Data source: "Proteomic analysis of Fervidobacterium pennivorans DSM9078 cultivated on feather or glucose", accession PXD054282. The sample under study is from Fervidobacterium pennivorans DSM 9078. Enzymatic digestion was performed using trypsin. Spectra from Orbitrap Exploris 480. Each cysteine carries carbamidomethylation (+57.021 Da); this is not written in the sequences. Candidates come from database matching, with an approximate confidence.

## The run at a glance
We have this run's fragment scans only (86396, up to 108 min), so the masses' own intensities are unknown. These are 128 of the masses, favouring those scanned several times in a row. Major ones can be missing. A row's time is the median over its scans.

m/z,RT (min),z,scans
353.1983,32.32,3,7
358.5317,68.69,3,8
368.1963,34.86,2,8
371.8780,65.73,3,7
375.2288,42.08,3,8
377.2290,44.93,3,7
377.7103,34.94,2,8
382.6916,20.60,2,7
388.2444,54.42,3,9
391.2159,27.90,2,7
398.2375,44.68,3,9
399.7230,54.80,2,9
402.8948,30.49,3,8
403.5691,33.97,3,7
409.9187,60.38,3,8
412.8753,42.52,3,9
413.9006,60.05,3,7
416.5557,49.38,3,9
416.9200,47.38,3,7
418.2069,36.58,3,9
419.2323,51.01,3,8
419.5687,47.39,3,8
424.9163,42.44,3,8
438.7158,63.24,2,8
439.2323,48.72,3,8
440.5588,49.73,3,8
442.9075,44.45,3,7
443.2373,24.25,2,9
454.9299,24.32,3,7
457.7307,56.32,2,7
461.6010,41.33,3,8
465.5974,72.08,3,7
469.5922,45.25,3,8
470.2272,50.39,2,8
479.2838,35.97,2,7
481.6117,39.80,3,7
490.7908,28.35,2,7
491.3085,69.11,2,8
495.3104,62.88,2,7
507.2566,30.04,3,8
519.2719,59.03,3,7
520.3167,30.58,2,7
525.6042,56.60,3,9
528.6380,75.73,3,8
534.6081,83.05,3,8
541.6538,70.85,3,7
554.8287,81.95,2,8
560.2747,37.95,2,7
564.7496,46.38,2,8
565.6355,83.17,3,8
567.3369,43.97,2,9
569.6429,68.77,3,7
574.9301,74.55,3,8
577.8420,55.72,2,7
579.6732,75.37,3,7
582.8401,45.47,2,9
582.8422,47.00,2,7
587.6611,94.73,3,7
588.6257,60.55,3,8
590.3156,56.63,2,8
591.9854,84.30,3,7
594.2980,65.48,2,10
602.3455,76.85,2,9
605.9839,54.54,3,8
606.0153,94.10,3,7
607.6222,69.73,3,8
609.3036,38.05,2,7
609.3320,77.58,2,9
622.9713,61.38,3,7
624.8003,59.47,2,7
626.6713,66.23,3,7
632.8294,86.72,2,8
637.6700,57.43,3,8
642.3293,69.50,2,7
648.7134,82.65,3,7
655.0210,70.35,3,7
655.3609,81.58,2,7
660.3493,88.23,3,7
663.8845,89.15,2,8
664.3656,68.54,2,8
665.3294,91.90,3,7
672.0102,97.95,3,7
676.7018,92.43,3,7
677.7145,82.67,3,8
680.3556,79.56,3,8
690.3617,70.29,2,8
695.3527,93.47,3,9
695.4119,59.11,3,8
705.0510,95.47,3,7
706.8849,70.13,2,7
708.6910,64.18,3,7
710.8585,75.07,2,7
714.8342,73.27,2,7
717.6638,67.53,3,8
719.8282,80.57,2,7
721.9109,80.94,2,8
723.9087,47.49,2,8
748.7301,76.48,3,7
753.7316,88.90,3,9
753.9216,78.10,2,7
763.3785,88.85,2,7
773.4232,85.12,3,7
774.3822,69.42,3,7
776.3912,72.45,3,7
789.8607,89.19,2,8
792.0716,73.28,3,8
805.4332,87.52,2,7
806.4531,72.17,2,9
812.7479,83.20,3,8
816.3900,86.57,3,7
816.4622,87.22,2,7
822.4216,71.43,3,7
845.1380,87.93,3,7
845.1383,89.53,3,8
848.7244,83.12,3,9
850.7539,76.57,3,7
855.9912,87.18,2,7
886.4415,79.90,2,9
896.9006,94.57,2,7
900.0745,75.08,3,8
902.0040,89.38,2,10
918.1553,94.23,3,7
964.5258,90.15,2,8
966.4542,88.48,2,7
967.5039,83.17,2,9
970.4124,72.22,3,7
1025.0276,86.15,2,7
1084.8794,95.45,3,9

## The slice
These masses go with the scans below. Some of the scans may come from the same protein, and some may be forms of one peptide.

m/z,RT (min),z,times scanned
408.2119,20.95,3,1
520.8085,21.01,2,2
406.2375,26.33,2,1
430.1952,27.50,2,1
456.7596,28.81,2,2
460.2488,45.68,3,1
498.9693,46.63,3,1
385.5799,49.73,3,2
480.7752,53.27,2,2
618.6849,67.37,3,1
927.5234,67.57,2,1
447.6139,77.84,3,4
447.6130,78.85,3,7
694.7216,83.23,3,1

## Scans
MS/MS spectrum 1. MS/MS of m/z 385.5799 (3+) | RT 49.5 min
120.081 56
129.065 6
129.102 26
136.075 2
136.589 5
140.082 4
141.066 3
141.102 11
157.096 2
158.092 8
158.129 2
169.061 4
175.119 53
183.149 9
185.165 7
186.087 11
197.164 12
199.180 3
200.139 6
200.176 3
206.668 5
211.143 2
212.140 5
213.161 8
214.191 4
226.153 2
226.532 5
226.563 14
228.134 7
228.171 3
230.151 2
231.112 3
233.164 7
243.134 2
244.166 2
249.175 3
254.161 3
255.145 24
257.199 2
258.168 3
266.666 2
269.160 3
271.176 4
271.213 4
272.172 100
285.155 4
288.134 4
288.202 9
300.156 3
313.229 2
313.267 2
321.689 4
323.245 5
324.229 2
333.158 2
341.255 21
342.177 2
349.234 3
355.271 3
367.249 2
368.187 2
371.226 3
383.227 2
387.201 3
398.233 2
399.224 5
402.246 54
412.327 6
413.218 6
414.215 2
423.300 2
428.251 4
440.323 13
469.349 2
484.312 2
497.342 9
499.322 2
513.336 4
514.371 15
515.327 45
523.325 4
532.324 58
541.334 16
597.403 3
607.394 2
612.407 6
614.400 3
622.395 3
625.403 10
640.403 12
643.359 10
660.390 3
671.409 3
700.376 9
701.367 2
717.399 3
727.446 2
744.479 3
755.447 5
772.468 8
Best hit: KIIEGVINLR [99%]
Interpreted peaks: y(1)-NH3 = 158.092 | y(1) = 175.119 | a(2) = 214.191 | y(4)(2+) = 258.168 | y(2)-NH3 = 271.176 | y(2) = 288.202 | int. IEG = 300.156 | b(3) = 355.271 | int. IEGV = 399.224 | y(3) = 402.246 | b(4) = 484.312 | a(5) = 513.336 | y(4) = 515.327 | b(5)-H2O = 523.325 | b(5) = 541.334 | a(6) = 612.407 | y(5) = 614.400 | b(6)-H2O = 622.395 | b(6) = 640.403

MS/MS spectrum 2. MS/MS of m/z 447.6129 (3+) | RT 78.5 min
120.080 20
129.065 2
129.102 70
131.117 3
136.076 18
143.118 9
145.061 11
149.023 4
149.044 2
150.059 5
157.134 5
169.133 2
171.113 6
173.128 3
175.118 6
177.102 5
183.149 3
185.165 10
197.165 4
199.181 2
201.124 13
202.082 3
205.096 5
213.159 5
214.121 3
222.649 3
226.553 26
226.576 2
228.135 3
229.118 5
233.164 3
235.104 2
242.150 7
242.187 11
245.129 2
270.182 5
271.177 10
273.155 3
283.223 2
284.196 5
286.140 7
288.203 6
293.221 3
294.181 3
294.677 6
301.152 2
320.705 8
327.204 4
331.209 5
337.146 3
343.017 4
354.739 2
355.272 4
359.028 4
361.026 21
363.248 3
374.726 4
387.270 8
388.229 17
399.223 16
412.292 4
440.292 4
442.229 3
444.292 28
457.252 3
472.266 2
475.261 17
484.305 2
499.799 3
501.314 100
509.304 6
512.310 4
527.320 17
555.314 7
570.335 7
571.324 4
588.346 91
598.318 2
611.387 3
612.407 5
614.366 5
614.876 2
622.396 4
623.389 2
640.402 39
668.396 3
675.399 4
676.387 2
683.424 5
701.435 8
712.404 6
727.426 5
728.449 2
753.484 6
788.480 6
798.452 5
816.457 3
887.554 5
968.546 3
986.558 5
Best hit: unidentified

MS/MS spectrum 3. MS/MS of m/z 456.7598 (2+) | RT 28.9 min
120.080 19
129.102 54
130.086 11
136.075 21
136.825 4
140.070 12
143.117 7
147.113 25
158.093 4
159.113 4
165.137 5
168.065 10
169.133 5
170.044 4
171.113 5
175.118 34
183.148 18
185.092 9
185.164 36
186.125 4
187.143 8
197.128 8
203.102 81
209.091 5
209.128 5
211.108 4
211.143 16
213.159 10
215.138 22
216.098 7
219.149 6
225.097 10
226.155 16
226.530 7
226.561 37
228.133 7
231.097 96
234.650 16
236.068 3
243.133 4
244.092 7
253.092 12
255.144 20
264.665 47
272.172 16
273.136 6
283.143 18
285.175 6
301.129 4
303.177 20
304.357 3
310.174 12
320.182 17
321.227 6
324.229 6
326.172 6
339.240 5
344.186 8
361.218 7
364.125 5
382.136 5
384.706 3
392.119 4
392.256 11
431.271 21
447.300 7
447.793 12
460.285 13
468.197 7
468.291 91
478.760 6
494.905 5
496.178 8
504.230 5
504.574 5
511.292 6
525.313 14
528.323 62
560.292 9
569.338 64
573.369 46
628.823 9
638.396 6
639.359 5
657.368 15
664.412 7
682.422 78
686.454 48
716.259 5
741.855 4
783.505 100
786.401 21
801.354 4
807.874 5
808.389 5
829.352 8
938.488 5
Best hit: TEITPVPR [95%]
Interpreted peaks: y(1)-NH3 = 158.093 | y(1) = 175.118 | a(2) = 203.102 | b(2) = 231.097 | y(4)(2+) = 234.650 | y(2)-NH3 = 255.144 | y(2) = 272.172 | y(5)(2+) = 285.175 | b(3)-H2O = 326.172 | b(3) = 344.186 | y(4) = 468.291 | y(5) = 569.338 | y(6)-H2O = 664.412 | y(6) = 682.422
Probable second peptide in the scan: KPLLVSVR (2+, m/z 456.30): b(2) = 226.155 | b(3) = 339.240 | y(3) = 361.218 | y(4) = 460.285 | y(5) = 573.369 | y(6) = 686.454 | y(7) = 783.505

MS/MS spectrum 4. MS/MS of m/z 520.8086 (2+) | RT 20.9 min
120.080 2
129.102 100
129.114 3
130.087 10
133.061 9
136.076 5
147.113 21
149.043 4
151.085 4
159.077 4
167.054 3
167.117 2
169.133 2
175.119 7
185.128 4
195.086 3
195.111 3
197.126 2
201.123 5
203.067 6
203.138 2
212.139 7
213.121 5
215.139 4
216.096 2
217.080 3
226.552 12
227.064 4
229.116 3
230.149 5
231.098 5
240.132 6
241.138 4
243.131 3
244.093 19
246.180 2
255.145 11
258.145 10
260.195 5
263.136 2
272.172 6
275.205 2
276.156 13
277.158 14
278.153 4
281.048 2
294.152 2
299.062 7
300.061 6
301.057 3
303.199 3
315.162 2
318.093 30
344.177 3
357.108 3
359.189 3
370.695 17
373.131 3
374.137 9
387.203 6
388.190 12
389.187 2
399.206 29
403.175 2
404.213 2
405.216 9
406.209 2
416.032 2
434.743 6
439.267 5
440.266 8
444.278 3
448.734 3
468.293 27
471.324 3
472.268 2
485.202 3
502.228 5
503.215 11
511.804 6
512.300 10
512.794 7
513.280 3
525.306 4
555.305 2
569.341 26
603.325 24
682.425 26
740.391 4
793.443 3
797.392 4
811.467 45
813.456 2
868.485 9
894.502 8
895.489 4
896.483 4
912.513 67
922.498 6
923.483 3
Compared with scan 3, the neutral mass is about 128.10 Da heavier. Shared peaks include scan 3's y(1), y(2), y(4), y(5) and y(6). Moved by the same mass: that scan's b(2) to 359.189 (b(3) here).
Best hit: KTEITPVPR [99%]
Interpreted peaks: immonium R = 129.114 | y(1) = 175.119 | b(2)-H2O = 212.139 | b(2)-NH3 = 213.121 | b(2) = 230.149 | y(2)-NH3 = 255.145 | y(2) = 272.172 | b(3) = 359.189 | y(4) = 468.293 | parent-H2O(2+) = 511.804 | parent-NH3(2+) = 512.300 | y(5) = 569.341 | y(6) = 682.425 | y(7) = 811.467 | y(8)-H2O = 894.502 | y(8)-NH3 = 895.489 | y(8) = 912.513

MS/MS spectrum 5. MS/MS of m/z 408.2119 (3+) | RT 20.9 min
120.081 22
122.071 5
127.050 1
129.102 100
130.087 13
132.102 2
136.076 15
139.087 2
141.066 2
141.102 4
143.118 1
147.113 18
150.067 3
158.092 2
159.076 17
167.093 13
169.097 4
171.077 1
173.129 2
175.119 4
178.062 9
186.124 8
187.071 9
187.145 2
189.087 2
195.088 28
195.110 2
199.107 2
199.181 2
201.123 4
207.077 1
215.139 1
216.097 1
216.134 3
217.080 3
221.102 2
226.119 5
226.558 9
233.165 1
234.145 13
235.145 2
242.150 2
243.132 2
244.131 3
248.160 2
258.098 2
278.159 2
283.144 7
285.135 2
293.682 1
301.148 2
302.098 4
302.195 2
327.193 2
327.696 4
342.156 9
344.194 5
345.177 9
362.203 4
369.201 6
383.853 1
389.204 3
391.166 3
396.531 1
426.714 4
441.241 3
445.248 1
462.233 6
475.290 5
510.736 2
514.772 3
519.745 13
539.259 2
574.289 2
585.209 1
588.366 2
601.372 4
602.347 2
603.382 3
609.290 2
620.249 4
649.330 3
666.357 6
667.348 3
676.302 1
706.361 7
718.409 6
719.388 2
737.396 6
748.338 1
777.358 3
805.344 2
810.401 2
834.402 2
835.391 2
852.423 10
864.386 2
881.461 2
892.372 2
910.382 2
Best hit: GHFYDKIQSK [99%]
Interpreted peaks: immonium F = 120.081 | y(1)-H2O = 129.102 | y(1)-NH3 = 130.087 | immonium Y = 136.076 | y(1) = 147.113 | a(2) = 167.093 | b(2) = 195.088 | y(2)-H2O = 216.134 | y(2) = 234.145 | y(5)-NH3(2+) = 293.682 | y(5)(2+) = 302.195 | b(3) = 342.156 | y(3)-H2O = 344.194 | y(3)-NH3 = 345.177 | y(3) = 362.203 | y(9)(3+) = 389.204 | y(7)(2+) = 441.241 | y(4) = 475.290 | y(8)(2+) = 514.772 | y(5) = 603.382 | b(5) = 620.249 | y(6) = 718.409 | b(6) = 748.338

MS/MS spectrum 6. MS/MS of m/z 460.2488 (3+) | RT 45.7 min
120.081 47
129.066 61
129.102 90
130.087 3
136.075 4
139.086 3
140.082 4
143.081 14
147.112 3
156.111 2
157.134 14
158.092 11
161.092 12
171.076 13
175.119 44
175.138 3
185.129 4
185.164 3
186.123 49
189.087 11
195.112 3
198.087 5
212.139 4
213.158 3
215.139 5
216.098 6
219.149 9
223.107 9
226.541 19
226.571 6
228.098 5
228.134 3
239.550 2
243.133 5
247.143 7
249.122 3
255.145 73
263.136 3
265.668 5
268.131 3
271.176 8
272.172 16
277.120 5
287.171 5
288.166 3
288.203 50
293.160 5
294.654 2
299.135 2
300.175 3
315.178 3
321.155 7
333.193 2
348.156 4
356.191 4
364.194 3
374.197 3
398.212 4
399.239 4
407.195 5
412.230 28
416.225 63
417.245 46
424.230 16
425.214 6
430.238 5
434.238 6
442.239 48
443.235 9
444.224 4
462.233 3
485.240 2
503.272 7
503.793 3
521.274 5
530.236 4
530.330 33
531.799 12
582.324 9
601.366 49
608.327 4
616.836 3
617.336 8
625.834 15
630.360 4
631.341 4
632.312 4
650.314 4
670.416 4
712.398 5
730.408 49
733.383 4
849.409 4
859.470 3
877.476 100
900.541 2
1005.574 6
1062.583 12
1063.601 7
Best hit: no peptide assigned

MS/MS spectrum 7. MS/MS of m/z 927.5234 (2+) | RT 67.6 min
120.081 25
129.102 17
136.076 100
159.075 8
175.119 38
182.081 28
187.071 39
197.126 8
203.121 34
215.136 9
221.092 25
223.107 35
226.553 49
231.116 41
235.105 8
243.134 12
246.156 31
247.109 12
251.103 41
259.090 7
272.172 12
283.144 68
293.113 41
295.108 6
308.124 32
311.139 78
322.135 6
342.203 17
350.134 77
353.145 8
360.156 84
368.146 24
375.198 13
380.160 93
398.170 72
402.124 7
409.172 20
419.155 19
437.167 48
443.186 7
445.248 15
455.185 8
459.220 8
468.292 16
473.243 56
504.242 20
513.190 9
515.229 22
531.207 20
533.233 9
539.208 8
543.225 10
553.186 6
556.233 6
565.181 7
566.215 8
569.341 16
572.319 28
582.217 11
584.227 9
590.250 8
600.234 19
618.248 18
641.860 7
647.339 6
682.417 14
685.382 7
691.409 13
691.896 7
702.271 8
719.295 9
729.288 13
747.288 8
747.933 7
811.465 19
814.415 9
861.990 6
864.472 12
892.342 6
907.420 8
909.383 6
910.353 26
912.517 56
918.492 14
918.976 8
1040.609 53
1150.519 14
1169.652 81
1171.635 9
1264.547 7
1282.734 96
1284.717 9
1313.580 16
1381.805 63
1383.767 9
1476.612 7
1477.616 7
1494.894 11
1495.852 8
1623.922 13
Compared with scan 4, the neutral mass is about 813.43 Da heavier. Shared peaks include scan 4's y(1), y(2), y(4), y(5), y(6), y(7) and y(8).
Best hit: MVEIVIEKTEITPVPR [99%]
Interpreted peaks: y(1) = 175.119 | a(2) = 203.121 | b(2) = 231.116 | y(2) = 272.172 | int. VEI = 342.203 | b(3) = 360.156 | a(4) = 445.248 | y(4) = 468.292 | b(4) = 473.243 | y(5) = 569.341 | b(5) = 572.319 | y(11)(2+) = 641.860 | y(6) = 682.417 | b(6) = 685.382 | y(12)(2+) = 691.409 | y(7) = 811.465 | y(15)(2+) = 861.990 | y(8) = 912.517 | y(9) = 1040.609 | y(10) = 1169.652 | y(11) = 1282.734 | y(12) = 1381.805 | y(13) = 1494.894 | y(14) = 1623.922

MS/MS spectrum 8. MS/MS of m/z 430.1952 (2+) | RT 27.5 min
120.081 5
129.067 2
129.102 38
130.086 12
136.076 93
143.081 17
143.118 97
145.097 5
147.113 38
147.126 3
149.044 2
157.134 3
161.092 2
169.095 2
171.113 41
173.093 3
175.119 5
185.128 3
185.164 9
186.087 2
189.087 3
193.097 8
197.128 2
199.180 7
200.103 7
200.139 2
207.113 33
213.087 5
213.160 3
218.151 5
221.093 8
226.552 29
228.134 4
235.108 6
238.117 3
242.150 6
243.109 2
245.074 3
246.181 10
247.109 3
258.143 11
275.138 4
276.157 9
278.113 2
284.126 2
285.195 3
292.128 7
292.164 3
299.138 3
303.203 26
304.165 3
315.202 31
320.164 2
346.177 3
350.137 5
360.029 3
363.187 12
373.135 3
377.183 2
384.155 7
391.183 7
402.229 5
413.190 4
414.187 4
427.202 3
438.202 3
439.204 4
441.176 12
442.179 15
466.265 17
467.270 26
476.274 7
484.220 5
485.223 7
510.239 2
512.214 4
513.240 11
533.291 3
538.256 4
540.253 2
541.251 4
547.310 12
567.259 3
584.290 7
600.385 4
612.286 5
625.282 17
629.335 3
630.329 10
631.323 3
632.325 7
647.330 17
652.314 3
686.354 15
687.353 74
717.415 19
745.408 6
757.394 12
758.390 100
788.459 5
Best hit: none found

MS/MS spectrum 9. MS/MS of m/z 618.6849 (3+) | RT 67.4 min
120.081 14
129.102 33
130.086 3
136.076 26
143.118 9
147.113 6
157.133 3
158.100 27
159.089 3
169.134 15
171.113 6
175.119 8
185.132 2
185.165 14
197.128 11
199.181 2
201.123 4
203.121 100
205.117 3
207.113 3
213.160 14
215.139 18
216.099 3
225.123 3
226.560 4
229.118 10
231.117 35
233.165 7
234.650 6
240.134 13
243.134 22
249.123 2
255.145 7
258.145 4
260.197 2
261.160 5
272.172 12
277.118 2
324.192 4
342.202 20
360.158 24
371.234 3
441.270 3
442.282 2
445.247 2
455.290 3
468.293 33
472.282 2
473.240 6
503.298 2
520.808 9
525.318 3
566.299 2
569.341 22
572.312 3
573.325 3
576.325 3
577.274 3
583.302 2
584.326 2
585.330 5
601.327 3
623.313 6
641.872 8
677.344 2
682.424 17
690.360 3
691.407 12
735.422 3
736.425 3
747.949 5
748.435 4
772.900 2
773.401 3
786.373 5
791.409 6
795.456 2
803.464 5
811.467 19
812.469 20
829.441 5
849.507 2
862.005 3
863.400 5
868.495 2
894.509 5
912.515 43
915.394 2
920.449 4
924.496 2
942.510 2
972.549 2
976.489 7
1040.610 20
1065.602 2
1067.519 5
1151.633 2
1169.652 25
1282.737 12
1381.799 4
The same neutral mass as scan 7, in a different charge state and at about the same time. Recurring here: scan 7's y(8), y(9), y(10), y(11), y(11)(2+), y(12), y(12)(2+) and y(15)(2+).
Best hit: MVEIVIEKTEITPVPR [99%]
Interpreted peaks: int. PV-CO = 169.134 | y(1) = 175.119 | int. IV-CO = 185.165 | int. PV = 197.128 | int. VE-CO = 201.123 | a(2) = 203.121 | int. IV = 213.160 | int. IT = 215.139 | int. EI-H2O = 225.123 | int. VE = 229.118 | b(2) = 231.117 | y(4)(2+) = 234.650 | int. EK-H2O = 240.134 | int. EI = 243.134 | y(2)-NH3 = 255.145 | int. EK = 258.145 | y(2) = 272.172 | int. VEI-H2O = 324.192 | int. VEI = 342.202 | b(3) = 360.158 | int. VEIV = 441.270 | a(4) = 445.247 | int. EIVI = 455.290 | y(4) = 468.293 | b(4) = 473.240 | y(9)(2+) = 520.808 | y(5) = 569.341 | b(5) = 572.312 | y(10)-H2O(2+) = 576.325 | y(10)(2+) = 585.330 | y(11)(2+) = 641.872 | y(6) = 682.424 | y(12)(2+) = 691.407 | y(13)(2+) = 747.949 | y(14)-H2O(2+) = 803.464 | y(7) = 811.467 | y(14)(2+) = 812.469 | y(15)(2+) = 862.005 | y(8)-H2O = 894.509 | y(8) = 912.515 | y(9) = 1040.610 | y(10)-H2O = 1151.633 | y(10) = 1169.652 | y(11) = 1282.737 | y(12) = 1381.799

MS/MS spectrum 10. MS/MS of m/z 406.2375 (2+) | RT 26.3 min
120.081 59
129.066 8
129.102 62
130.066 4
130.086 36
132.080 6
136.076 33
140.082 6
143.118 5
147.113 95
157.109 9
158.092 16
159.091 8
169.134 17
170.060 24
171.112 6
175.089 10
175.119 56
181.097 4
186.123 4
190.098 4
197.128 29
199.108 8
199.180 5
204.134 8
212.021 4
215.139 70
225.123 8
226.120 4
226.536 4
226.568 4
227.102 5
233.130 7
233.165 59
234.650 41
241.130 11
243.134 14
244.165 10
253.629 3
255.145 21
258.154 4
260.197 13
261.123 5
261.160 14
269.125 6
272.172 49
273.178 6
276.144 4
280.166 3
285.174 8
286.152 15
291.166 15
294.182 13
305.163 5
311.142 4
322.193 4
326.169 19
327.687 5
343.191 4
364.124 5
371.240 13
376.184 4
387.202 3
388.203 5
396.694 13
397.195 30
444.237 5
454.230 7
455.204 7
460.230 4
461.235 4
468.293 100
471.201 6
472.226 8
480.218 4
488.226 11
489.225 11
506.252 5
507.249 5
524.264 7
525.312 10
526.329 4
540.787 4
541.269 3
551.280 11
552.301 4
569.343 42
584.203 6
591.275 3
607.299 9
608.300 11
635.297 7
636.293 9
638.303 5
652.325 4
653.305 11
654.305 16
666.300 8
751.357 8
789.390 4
Against scan 3, the neutral mass is about 101.04 Da lighter. Shared peaks include that scan's y(1), y(2), y(4), y(4)(2+), y(5) and y(5)(2+). Shifted by that mass: that scan's b(3) to 243.134 (b(2) here).
Best hit: EITPVPR [98%]
Interpreted peaks: y(1)-H2O = 157.109 | y(1)-NH3 = 158.092 | y(1) = 175.119 | a(2) = 215.139 | b(2)-H2O = 225.123 | y(4)(2+) = 234.650 | b(2) = 243.134 | y(2)-NH3 = 255.145 | y(2) = 272.172 | y(5)(2+) = 285.174 | int. PVP = 294.182 | b(3)-H2O = 326.169 | y(3) = 371.240 | y(4) = 468.293 | y(5) = 569.343

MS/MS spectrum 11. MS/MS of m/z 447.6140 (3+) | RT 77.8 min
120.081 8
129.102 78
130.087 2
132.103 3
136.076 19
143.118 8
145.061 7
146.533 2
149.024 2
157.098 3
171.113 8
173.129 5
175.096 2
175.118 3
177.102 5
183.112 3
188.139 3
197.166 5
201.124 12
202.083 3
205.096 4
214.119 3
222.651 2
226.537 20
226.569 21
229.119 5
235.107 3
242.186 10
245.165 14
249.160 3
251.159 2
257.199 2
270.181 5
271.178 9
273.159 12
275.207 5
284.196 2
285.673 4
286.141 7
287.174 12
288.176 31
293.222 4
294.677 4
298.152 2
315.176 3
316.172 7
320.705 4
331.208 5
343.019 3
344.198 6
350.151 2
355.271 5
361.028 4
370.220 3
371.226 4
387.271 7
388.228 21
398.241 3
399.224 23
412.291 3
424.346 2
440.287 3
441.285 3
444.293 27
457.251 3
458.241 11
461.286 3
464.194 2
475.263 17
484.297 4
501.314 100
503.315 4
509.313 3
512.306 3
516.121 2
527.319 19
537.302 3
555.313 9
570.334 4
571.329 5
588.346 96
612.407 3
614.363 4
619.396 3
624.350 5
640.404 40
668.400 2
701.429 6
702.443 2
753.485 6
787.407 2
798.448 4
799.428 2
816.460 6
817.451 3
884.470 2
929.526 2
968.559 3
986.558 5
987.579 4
Best hit: no confident match

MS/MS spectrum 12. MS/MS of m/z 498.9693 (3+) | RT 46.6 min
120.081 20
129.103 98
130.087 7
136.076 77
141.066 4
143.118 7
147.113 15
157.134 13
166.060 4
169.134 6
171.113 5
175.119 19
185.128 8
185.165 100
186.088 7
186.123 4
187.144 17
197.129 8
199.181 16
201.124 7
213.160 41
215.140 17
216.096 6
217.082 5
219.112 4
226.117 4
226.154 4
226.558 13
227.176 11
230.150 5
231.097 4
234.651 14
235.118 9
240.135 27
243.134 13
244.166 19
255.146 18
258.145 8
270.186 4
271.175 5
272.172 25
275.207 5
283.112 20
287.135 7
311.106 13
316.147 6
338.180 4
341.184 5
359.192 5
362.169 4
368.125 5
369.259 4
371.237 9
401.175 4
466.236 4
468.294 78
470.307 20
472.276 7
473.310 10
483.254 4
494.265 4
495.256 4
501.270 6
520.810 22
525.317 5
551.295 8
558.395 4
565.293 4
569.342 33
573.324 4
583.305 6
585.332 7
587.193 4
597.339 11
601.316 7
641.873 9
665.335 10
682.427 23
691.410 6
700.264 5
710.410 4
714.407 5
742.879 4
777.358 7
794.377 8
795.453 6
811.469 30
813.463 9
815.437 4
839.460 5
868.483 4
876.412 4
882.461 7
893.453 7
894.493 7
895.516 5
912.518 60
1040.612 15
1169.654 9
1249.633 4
Compared with scan 7, the neutral mass is about 359.15 Da lighter. Shared peaks include that scan's y(5), y(6), y(7), y(8), y(9), y(10), y(11)(2+) and y(12)(2+).
Best hit: IVIEKTEITPVPR [99%]
Interpreted peaks: int. PV-CO = 169.134 | y(1) = 175.119 | a(2) = 185.165 | y(3)(2+) = 186.123 | int. IT-CO = 187.144 | int. PV = 197.129 | b(2) = 213.160 | int. IT = 215.140 | int. KT = 230.150 | int. TE = 231.097 | y(4)(2+) = 234.651 | int. EK-H2O = 240.135 | int. IE = 243.134 | y(2)-NH3 = 255.146 | int. EK = 258.145 | y(2) = 272.172 | int. EKT-H2O = 341.184 | int. EKT = 359.192 | y(3) = 371.237 | y(4) = 468.294 | int. IEKT = 472.276 | y(9)(2+) = 520.810 | y(5) = 569.342 | y(10)(2+) = 585.332 | y(11)(2+) = 641.873 | y(6) = 682.427 | y(12)(2+) = 691.410 | y(7) = 811.469 | y(8) = 912.518 | y(9) = 1040.612 | y(10) = 1169.654

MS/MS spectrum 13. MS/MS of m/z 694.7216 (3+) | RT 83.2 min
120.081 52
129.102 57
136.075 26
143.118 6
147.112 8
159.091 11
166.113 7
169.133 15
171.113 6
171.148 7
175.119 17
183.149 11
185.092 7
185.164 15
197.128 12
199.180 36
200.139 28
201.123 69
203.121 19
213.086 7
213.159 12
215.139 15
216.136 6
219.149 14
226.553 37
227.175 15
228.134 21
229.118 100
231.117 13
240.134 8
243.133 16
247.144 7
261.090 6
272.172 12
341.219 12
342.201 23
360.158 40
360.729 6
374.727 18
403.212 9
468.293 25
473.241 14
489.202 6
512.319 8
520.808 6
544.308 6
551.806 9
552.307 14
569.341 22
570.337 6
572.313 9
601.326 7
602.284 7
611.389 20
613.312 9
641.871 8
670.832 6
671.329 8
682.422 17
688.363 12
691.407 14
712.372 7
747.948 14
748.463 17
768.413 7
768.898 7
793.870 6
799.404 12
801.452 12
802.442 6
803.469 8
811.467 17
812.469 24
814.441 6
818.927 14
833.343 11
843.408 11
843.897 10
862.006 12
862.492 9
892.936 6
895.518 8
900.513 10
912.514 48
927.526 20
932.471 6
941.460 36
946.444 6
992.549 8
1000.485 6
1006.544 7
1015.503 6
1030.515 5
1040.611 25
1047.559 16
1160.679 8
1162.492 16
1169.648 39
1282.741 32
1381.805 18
Against scan 9, this peptide measures about 228.11 Da heavier. The peaks in common include scan 9's y(10), y(11), y(11)(2+), y(12), y(12)(2+), y(13)(2+), y(14)(2+) and y(15)(2+).
Best hit: VEMVEIVIEKTEITPVPR [99%]
Interpreted peaks: y(1) = 175.119 | a(2) = 201.123 | b(2) = 229.118 | y(2) = 272.172 | int. VEI = 342.201 | b(3) = 360.158 | y(4) = 468.293 | int. MVEI = 473.241 | int. EMVE = 489.202 | y(9)(2+) = 520.808 | y(5) = 569.341 | y(11)(2+) = 641.871 | y(6) = 682.422 | y(12)(2+) = 691.407 | y(13)(2+) = 747.948 | y(14)-H2O(2+) = 803.469 | y(7) = 811.467 | y(14)(2+) = 812.469 | y(15)(2+) = 862.006 | y(8) = 912.514 | y(16)(2+) = 927.526 | y(9) = 1040.611 | y(10) = 1169.648 | y(11) = 1282.741 | y(12) = 1381.805

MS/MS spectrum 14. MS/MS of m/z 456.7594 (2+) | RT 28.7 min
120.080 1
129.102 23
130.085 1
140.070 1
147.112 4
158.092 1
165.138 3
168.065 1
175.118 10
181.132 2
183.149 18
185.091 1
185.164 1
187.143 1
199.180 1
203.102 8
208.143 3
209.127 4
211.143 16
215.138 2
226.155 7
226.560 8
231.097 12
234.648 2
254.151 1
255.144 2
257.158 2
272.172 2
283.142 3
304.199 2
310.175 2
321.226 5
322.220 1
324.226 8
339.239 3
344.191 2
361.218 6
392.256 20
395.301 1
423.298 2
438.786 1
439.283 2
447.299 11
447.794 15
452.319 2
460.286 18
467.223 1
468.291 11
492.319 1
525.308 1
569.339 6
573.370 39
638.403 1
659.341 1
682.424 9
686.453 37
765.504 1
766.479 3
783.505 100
The same precursor as scan 3 and at about the same time. Shared peaks include scan 3's b(2), y(1), y(2), y(4), y(4)(2+), y(5) and y(6).
Best hit: TEITPVPR [90%]
Interpreted peaks: y(1)-NH3 = 158.092 | y(1) = 175.118 | a(2) = 203.102 | b(2) = 231.097 | y(4)(2+) = 234.648 | y(2)-NH3 = 255.144 | y(2) = 272.172 | y(4) = 468.291 | y(5) = 569.339 | y(6) = 682.424
Probable second peptide in the scan: KPLLVSVR (2+, m/z 456.30): b(2) = 226.155 | b(3) = 339.239 | y(3) = 361.218 | b(4) = 452.319 | y(4) = 460.286 | y(5) = 573.370 | y(6) = 686.453 | y(7) = 783.505

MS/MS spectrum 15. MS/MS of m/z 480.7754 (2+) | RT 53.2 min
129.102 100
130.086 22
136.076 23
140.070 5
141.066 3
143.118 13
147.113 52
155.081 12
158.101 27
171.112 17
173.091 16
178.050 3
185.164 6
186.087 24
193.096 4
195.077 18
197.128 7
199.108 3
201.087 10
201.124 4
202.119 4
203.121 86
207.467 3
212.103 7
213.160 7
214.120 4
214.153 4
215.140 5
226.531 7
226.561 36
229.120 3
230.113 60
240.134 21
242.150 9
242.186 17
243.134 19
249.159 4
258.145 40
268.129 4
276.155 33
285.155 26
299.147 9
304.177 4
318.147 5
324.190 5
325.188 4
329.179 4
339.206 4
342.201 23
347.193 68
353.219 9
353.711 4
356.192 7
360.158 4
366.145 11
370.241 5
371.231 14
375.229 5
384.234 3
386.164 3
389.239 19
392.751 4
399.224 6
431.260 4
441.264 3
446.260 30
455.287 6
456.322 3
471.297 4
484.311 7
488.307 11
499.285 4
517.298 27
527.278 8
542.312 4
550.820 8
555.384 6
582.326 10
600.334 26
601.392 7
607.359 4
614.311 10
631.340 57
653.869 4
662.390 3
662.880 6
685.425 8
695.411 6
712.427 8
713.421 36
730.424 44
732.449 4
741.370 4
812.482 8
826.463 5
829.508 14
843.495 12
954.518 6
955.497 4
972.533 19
Against scan 7, this peptide measures about 893.50 Da lighter. Shared peaks include scan 7's b(3). Shifted by that mass: scan 7's y(9) to 147.113 (y(1) here), y(10) to 276.155 (y(2) here), y(11) to 389.239 (y(3) here), y(12) to 488.307 (y(4) here), y(13) to 601.392 (y(5) here).
Best hit: MVEIVIEK [99%]
Interpreted peaks: y(1)-H2O = 129.102 | y(1)-NH3 = 130.086 | y(1) = 147.113 | a(2) = 203.121 | y(2)-H2O = 258.145 | y(2) = 276.155 | int. VEI-H2O = 324.190 | int. VEI = 342.201 | b(3) = 360.158 | y(3)-H2O = 371.231 | y(3) = 389.239 | int. EIVI = 455.287 | y(4) = 488.307 | y(5) = 601.392 | y(6)-H2O = 712.427 | y(7)-NH3 = 812.482 | y(7) = 829.508

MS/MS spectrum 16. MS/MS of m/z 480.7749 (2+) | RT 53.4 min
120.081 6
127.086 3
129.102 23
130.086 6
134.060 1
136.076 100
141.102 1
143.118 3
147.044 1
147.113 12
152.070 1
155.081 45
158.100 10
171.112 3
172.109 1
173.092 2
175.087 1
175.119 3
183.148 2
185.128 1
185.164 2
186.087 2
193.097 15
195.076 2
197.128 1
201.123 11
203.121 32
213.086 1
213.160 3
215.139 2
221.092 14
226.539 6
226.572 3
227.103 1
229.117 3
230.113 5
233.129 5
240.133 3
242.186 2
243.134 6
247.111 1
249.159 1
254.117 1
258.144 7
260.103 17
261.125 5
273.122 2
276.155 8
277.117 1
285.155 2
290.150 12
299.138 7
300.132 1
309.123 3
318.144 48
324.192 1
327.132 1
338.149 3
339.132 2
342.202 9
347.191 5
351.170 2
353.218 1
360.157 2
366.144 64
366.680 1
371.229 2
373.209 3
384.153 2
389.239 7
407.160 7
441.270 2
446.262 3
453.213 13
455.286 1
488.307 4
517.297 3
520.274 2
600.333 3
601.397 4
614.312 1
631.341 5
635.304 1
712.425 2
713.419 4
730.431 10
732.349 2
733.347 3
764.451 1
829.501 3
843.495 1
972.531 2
The same precursor as scan 15 and at about the same time. The peaks in common include scan 15's b(3), y(1), y(2), y(3), y(4) and y(7).
Best hit: MVEIVIEK [98%]
Interpreted peaks: y(1)-H2O = 129.102 | y(1)-NH3 = 130.086 | y(1) = 147.113 | a(2) = 203.121 | y(2)-H2O = 258.144 | y(2) = 276.155 | b(3) = 360.157 | y(3)-H2O = 371.229 | y(3) = 389.239 | y(4) = 488.307 | y(6)-H2O = 712.425 | y(6) = 730.431 | y(7) = 829.501

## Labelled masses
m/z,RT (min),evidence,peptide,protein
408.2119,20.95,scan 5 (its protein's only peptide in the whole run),GHFYDKIQSK,UDP-N-acetylmuramyl pentapeptide phosphotransferase/UDP-N-acetylglucosamine-1-phosphate transferase (H9UA52) (rests on one peptide)
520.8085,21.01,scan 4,KTEITPVPR,Chemotaxis signal transduction protein (H9UAS4)
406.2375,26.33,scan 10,EITPVPR,Chemotaxis signal transduction protein (H9UAS4)
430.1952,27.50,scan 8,unknown,-
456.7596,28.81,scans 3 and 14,TEITPVPR,Chemotaxis signal transduction protein (H9UAS4)
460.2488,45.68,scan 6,unknown,-
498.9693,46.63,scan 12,IVIEKTEITPVPR,Chemotaxis signal transduction protein (H9UAS4)
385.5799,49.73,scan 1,KIIEGVINLR,Chemotaxis signal transduction protein (H9UAS4)
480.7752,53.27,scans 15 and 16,MVEIVIEK,Chemotaxis signal transduction protein (H9UAS4)
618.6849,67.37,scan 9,MVEIVIEKTEITPVPR,Chemotaxis signal transduction protein (H9UAS4)
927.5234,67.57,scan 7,MVEIVIEKTEITPVPR,Chemotaxis signal transduction protein (H9UAS4)
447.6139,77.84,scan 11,unknown,-
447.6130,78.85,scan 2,unknown,-
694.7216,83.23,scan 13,VEMVEIVIEKTEITPVPR,Chemotaxis signal transduction protein (H9UAS4)

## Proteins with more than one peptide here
- Scans 1, 3, 4, 7, 9, 10, 12, 13, 14, 15 and 16: 8 peptides of Chemotaxis signal transduction protein (Ferpe_0478, H9UAS4). These scans cover residues 32-49 and 52-61 of its 156 residues.